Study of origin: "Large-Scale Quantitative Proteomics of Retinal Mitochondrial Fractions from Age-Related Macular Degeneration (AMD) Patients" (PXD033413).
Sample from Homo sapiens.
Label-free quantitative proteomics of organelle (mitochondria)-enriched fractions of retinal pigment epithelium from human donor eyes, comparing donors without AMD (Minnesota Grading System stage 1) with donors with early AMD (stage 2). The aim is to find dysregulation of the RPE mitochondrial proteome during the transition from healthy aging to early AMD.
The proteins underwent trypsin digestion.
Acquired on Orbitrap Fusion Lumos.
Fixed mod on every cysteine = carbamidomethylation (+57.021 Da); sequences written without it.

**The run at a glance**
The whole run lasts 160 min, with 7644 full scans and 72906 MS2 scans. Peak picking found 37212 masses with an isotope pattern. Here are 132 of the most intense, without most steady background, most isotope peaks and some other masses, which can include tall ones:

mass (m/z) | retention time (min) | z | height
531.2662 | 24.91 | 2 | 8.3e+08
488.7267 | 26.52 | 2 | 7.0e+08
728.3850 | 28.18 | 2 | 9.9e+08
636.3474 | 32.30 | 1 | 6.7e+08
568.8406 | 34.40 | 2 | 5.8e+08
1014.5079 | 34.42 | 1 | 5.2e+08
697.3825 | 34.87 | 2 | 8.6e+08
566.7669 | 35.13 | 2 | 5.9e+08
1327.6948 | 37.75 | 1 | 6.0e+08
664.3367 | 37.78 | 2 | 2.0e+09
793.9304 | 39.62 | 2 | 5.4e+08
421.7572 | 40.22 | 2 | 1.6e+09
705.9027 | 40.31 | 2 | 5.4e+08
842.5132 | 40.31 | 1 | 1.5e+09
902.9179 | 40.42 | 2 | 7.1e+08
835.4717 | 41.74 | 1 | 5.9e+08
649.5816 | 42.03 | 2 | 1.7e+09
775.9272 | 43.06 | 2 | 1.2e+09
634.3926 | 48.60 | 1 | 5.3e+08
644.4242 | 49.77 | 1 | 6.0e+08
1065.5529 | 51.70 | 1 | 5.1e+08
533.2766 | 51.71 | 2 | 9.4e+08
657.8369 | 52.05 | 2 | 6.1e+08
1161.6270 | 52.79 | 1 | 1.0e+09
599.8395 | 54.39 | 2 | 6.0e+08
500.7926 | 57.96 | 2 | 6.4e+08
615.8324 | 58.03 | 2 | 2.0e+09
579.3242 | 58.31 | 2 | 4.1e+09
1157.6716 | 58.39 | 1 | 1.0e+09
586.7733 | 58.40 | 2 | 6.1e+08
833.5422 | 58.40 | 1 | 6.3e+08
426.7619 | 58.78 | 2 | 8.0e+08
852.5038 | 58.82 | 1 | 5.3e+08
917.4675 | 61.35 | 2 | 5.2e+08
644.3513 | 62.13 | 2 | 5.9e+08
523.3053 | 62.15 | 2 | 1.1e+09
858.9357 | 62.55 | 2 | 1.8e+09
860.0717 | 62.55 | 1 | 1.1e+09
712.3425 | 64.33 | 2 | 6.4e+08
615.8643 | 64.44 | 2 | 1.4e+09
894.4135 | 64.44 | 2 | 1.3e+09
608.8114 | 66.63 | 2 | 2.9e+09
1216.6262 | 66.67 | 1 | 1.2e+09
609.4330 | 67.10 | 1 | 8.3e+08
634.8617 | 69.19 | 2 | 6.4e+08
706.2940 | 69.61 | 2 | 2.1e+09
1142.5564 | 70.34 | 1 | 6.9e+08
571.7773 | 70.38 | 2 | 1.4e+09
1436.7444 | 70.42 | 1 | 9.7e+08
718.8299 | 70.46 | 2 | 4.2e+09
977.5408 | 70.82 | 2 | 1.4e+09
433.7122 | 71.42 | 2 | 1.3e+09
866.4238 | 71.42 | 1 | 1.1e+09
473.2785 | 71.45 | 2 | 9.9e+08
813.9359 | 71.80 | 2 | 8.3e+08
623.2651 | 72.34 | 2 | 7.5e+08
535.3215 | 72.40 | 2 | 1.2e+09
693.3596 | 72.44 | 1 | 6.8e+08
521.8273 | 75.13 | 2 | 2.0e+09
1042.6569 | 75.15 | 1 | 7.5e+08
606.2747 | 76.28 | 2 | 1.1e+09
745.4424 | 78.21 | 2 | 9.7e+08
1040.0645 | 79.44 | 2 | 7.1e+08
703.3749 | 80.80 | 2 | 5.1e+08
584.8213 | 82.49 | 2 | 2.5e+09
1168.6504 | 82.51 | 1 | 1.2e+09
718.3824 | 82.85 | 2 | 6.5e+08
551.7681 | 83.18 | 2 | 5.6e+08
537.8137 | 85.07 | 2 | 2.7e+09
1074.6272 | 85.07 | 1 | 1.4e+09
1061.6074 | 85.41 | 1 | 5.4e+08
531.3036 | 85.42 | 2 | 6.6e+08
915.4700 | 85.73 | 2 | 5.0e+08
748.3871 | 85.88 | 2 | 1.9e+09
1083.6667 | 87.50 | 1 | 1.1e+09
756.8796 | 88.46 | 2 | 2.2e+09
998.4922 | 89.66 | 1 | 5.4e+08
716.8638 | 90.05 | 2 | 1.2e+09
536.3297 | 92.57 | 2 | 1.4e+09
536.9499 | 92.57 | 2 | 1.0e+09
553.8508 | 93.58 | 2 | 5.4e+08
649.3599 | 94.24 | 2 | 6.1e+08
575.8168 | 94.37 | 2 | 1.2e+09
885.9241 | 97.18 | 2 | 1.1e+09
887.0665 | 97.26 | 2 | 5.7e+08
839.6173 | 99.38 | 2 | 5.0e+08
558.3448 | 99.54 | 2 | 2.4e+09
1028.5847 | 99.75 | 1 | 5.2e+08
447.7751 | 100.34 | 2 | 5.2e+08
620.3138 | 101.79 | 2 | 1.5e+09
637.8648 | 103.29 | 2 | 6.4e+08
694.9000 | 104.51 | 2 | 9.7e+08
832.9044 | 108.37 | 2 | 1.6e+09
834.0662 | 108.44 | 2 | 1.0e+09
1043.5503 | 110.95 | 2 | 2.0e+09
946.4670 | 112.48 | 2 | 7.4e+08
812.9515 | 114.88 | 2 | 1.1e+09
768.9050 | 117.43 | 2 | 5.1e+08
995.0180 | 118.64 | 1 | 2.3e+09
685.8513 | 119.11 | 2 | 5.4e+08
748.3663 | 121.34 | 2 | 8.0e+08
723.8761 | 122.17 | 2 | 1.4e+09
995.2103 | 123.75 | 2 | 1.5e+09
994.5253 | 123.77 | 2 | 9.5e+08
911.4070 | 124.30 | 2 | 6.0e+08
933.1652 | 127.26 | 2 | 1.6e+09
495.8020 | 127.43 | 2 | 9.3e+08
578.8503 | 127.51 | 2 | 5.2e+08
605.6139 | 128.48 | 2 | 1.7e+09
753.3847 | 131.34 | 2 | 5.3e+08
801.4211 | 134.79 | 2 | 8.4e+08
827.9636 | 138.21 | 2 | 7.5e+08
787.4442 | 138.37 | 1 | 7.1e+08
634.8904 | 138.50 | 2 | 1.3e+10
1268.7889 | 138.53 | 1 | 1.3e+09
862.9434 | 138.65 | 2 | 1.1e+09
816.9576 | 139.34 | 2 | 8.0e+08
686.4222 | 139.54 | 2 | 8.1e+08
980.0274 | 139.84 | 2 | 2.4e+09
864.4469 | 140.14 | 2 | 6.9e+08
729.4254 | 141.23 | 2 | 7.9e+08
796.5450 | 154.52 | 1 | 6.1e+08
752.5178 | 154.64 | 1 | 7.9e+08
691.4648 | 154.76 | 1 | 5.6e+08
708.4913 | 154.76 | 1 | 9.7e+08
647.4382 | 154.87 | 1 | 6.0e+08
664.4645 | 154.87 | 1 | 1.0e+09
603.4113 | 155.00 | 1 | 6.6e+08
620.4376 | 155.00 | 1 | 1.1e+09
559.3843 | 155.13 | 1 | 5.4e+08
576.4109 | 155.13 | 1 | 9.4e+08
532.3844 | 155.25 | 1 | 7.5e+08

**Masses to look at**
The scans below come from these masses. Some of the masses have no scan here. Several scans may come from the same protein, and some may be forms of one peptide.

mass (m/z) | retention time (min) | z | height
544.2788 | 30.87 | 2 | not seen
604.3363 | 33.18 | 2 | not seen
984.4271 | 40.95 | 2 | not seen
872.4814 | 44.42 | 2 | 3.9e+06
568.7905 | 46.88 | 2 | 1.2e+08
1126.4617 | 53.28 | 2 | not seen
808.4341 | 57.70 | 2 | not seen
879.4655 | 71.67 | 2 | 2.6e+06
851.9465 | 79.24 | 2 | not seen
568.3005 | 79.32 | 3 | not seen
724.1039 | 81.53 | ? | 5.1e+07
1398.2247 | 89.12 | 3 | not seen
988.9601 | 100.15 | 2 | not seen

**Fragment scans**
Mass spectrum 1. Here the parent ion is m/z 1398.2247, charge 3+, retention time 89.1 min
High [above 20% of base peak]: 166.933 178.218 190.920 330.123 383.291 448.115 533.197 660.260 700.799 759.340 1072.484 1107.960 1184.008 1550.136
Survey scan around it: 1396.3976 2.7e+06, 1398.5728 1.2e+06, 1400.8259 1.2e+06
Assignments: 1184.008 -> y23^2+, 700.799 -> y13^2+, 1072.484 -> y10, 448.115 -> b4, 660.260 -> y5, 759.340 -> y6
Plausible peptides: {"GDCDLPEFCPGDSSQCPPDVSLGDGEPCAGGQAVCMHGR picked at isotope +1": "low"}
Source protein: Disintegrin and metalloproteinase domain-containing protein 15 (ADAM15, Q13444), if the peptide is right

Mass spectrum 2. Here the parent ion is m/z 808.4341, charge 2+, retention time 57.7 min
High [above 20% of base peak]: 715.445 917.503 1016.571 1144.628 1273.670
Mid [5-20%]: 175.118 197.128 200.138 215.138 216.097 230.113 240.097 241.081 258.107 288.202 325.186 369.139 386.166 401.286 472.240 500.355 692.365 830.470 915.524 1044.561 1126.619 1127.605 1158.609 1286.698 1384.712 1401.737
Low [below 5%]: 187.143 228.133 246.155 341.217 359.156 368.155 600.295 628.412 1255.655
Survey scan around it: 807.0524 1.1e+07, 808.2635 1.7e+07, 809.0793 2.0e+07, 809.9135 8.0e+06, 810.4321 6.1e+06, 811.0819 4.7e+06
Assignments: 917.503 -> y8, 1016.571 -> y9, 1273.670 -> y11, 1144.628 -> y10, 715.445 -> y6, 175.118 -> y1, 830.470 -> y7, 216.097 -> internal-SQ, 258.107 -> internal-QE, 230.113 -> internal-TQ, 325.186 -> b3-H2O, 401.286 -> y3, 1127.605 -> y10-NH3, 240.097 -> internal-QE-H2O, 692.365 -> y12-H2O^2+, 472.240 -> b4, 197.128 -> b2-H2O, 386.166 -> internal-QEQ, 288.202 -> y2, 200.138 -> internal-QV-CO, 1401.737 -> y12, 1384.712 -> y12-NH3, 1126.619 -> y10-H2O, 500.355 -> y4, 215.138 -> b2, 228.133 -> internal-QV, 187.143 -> a2, 1255.655 -> y11-H2O, 628.412 -> y5, 368.155 -> internal-QEQ-H2O, 359.156 -> internal-TQE, 600.295 -> b5, 341.217 -> internal-QVL
Plausible peptides: {"LTQEQVSDSQVLIR": "high"}
Source protein: ER membrane protein complex subunit 3 (EMC3, Q9P0I2)

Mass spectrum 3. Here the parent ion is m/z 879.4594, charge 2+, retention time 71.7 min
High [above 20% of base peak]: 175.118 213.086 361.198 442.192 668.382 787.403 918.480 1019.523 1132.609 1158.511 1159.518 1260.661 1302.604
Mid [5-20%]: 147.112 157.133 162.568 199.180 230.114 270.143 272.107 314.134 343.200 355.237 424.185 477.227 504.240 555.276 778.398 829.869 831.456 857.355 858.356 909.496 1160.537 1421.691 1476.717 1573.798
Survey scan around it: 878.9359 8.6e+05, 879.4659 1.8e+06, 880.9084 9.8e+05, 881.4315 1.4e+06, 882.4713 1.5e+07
Assignments: 1019.523 -> y9, 1132.609 -> y10, 918.480 -> y8, 213.086 -> internal-PD, 442.192 -> internal-PDTQ, 787.403 -> y14^2+, 1260.661 -> y11, 175.118 -> y1, 668.382 -> y6, 230.114 -> internal-TQ, 1573.798 -> y14, 314.134 -> internal-PDT, 157.133 -> a2, 778.398 -> y14-H2O^2+, 831.456 -> y7, 555.276 -> internal-PDTQI, 1476.717 -> y13, 343.200 -> internal-TQI
Plausible peptides: {"ALPDTQITSYAATLHR": "high"}
Source protein: Hyccin 2 (HYCC2, Q8IXS8)

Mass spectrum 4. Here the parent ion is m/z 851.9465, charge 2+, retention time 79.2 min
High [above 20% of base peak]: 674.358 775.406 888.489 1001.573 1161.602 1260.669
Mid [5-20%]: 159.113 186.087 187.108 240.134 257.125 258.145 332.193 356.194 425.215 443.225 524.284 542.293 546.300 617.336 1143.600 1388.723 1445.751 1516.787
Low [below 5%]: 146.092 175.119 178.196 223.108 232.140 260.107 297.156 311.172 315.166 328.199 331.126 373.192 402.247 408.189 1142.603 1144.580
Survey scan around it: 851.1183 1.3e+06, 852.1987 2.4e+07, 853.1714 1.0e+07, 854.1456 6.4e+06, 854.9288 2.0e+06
Assignments: 1161.602 -> y12, 775.406 -> y9, 1260.669 -> y13, 888.489 -> y10, 674.358 -> y8, 1001.573 -> y11, 159.113 -> a2, 257.125 -> internal-AGQ, 546.300 -> y6, 187.108 -> b2, 1445.751 -> y15, 425.215 -> b5-H2O, 186.087 -> internal-GQ, 443.225 -> b5, 617.336 -> y7, 1516.787 -> y16, 524.284 -> b6-H2O, 258.145 -> b3, 356.194 -> internal-VAGQ, 1388.723 -> y14, 1143.600 -> y12-H2O, 542.293 -> b6, 240.134 -> b3-H2O, 232.140 -> y2, 402.247 -> y4, 297.156 -> b4-H2O, 175.119 -> y1, 1144.580 -> y12-NH3, 373.192 -> internal-VCL, 260.107 -> internal-VC, 328.199 -> y3-NH3, 315.166 -> b4
Plausible peptides: {"SVAGQVCLITGAGSGLGR": "high"}
Source protein: Retinol dehydrogenase 10 (RDH10, Q8IZV5)

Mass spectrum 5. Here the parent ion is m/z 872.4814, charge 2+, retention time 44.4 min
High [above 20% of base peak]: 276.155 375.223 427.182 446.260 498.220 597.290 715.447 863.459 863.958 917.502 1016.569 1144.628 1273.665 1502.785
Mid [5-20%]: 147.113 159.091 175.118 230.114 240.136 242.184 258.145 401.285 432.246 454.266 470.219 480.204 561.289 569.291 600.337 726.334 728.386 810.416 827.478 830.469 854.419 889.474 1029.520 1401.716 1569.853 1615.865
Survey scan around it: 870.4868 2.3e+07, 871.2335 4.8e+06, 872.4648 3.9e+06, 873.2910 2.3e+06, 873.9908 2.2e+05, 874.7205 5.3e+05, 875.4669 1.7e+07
Against scan 2, the neutral mass is about 128.09 Da heavier. Recurring here: scan 2's y3, y6, y7, y8, y9, y10, y11 and y12. Moved by the same mass: that scan's b4 to 600.337 (b5 here), b5 to 728.386 (b6 here).
Assignments: 917.502 -> y8, 1016.569 -> y9, 1144.628 -> y10, 863.958 -> precursor-NH3^2+, 1273.665 -> y11, 1502.785 -> y13, 715.447 -> y6, 1401.716 -> y12, 1615.865 -> y14, 1029.520 -> b9, 230.114 -> internal-TQ, 175.118 -> y1, 827.478 -> b7, 1569.853 -> b14, 600.337 -> b5, 830.469 -> y7, 401.285 -> y3, 728.386 -> b6, 242.184 -> b2, 454.266 -> b4-NH3
Plausible peptides: {"KLTQEQVSDSQVLIR": "high"}
Source protein: ER membrane protein complex subunit 3 (EMC3, Q9P0I2)

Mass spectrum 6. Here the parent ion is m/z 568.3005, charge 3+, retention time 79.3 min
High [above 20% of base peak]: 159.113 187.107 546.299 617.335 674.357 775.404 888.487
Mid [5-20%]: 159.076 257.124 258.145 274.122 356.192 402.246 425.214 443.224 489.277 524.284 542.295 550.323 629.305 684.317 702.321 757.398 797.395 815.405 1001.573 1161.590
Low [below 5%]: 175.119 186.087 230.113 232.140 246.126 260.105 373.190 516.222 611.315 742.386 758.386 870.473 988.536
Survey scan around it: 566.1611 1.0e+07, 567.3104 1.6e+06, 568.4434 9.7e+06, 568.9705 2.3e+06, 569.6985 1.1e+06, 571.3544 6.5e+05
Same neutral mass as scan 4, at another charge and at about the same time. The peaks in common include scan 4's y2, y4, y6, y7, y8, y9, y10 and y11.
Assignments: 775.404 -> y9, 674.357 -> y8, 159.113 -> a2, 546.299 -> y6, 187.107 -> b2, 617.335 -> y7, 888.487 -> y10, 402.246 -> y4, 815.405 -> b8, 489.277 -> y5, 702.321 -> b7, 257.124 -> internal-AGQ, 524.284 -> b6-H2O, 797.395 -> b8-H2O, 159.076 -> internal-TG, 356.192 -> internal-VAGQ, 1001.573 -> y11, 443.224 -> b5, 425.214 -> b5-H2O, 757.398 -> y9-H2O, 542.295 -> b6, 258.145 -> b3, 684.317 -> b7-H2O, 274.122 -> internal-CL, 260.105 -> internal-VC, 246.126 -> internal-CL-CO, 870.473 -> y10-H2O, 232.140 -> y2, 186.087 -> internal-GQ, 175.119 -> y1, 230.113 -> internal-TGA, 373.190 -> internal-VCL
Plausible peptides: {"SVAGQVCLITGAGSGLGR": "high"}
Source protein: Retinol dehydrogenase 10 (RDH10, Q8IZV5)

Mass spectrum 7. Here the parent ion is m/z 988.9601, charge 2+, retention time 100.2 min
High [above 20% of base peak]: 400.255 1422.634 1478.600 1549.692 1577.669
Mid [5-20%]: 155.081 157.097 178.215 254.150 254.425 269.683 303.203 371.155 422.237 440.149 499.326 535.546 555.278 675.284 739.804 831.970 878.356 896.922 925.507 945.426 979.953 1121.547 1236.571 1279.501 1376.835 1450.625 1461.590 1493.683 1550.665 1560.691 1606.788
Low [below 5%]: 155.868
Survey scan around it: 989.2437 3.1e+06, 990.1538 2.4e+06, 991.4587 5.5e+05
Assignments: none made
Plausible peptides: unknown

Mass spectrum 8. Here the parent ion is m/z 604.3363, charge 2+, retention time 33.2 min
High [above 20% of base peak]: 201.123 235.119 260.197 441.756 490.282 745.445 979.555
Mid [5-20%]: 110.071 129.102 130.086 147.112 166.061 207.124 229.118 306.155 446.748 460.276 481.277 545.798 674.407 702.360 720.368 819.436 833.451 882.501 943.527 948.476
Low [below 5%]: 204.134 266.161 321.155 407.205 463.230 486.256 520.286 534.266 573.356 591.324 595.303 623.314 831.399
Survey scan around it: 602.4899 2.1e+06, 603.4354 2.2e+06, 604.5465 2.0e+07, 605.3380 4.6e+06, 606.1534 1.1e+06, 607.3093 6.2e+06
Assignments: 490.282 -> y9^2+, 745.445 -> y7, 441.756 -> y8^2+, 235.119 -> internal-PH, 979.555 -> y9, 260.197 -> y2, 201.123 -> a2, 147.112 -> y1, 129.102 -> y1-H2O, 229.118 -> b2, 674.407 -> y6, 882.501 -> y8, 545.798 -> y10-H2O^2+, 481.277 -> y9-H2O^2+, 948.476 -> b9, 110.071 -> immonium H, 130.086 -> y1-NH3, 207.124 -> internal-PH-CO, 460.276 -> y4, 819.436 -> b8, 306.155 -> internal-PHA, 591.324 -> internal-PHATIA, 520.286 -> internal-PHATI, 463.230 -> b4, 407.205 -> internal-PHAT, 534.266 -> b5, 573.356 -> y5
Plausible peptides: {"VEPHATIAEIK": "high"}
Source protein: Very-long-chain enoyl-CoA reductase (TECR, Q9NZ01)

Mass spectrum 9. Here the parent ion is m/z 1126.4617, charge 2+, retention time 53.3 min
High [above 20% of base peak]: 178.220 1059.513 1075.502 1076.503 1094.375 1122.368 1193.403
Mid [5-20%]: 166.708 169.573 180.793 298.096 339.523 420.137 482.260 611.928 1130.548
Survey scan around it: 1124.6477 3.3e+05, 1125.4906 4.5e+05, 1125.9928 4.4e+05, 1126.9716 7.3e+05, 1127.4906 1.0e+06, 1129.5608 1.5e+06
Assignments: 1059.513 -> y9, 1193.403 -> b9, 1122.368 -> b8, 1094.375 -> a8, 298.096 -> b2, 1130.548 -> y10
Plausible peptides: {"HCYCEEGWAPPDCTTQLK": "low"}
Source protein: Disintegrin and metalloproteinase domain-containing protein 15 (ADAM15, Q13444), if the peptide is right

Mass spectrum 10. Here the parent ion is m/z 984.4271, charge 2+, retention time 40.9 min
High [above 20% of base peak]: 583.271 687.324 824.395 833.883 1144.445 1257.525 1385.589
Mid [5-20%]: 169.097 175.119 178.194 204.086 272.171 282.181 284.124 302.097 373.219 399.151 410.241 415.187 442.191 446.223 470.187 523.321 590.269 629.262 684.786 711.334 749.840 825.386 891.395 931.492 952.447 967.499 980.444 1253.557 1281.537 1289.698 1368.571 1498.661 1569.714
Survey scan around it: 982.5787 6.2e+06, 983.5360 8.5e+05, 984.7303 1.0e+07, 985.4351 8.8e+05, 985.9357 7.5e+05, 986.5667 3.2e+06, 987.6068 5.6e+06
Assignments: 687.324 -> y6, 833.883 -> y14^2+, 1144.445 -> y9, 1257.525 -> y10, 1385.589 -> y11, 583.271 -> b6, 1281.537 -> b11, 711.334 -> b7, 749.840 -> y12^2+, 1498.661 -> y12, 470.187 -> b5, 410.241 -> internal-PALQ, 272.171 -> y2, 373.219 -> y3, 1368.571 -> y11-NH3, 284.124 -> internal-DPA, 684.786 -> y11-NH3^2+, 169.097 -> internal-PA, 399.151 -> b4, 590.269 -> y5, 282.181 -> internal-PAL, 302.097 -> b3, 523.321 -> internal-PALQI, 891.395 -> y15^2+, 442.191 -> a5, 629.262 -> y10^2+, 1569.714 -> y13, 175.119 -> y1
Plausible peptides: {"GEDPALQICCHPGCTPR": "high"}
Source protein: Arylsulfatase A (ARSA, P15289)

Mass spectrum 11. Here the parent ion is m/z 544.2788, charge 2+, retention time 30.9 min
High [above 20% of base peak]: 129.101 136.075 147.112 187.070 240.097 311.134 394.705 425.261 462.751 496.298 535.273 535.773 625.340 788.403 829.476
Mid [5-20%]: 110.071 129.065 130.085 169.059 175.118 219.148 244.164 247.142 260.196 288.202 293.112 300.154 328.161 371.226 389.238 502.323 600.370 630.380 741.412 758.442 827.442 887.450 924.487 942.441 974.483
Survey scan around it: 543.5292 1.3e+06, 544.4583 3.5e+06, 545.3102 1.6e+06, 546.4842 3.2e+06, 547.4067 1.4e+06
Assignments: 788.403 -> y6, 136.075 -> immonium Y, 625.340 -> y5, 496.298 -> y4, 535.773 -> precursor-H2O^2+ M+1, 535.273 -> precursor-H2O^2+, 394.705 -> y6^2+, 187.070 -> b2, 425.261 -> y3, 175.118 -> y1, 288.202 -> y2, 169.059 -> b2-H2O, 300.154 -> b3, 293.112 -> internal-YE, 110.071 -> immonium H
Plausible peptides: {"EGIYEAHIR": "high"}
Source protein: H(+)/Cl(-) exchange transporter 3 (CLCN3, P51790)

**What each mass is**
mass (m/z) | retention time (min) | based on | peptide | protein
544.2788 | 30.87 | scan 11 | EGIYEAHIR | CLCN3
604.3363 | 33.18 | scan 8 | VEPHATIAEIK | TECR
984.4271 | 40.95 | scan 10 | GEDPALQICCHPGCTPR | ARSA
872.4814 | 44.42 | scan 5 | KLTQEQVSDSQVLIR | EMC3
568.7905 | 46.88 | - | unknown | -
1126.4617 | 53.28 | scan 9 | HCYCEEGWAPPDCTTQLK (uncertain) | ADAM15, if the peptide is right
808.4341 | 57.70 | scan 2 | LTQEQVSDSQVLIR | EMC3
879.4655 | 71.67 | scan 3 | ALPDTQITSYAATLHR | HYCC2
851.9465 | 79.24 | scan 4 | SVAGQVCLITGAGSGLGR | RDH10
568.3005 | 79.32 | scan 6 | SVAGQVCLITGAGSGLGR | RDH10
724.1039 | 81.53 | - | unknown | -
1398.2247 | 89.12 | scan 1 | GDCDLPEFCPGDSSQCPPDVSLGDGEPCAGGQAVCMHGR picked at isotope +1 (uncertain) | ADAM15, if the peptide is right
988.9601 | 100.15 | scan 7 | unknown | -

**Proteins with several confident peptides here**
- Scans 2 and 5: 2 peptides of ER membrane protein complex subunit 3 (EMC3, Q9P0I2). These scans cover residues 43-57 of its 261 residues.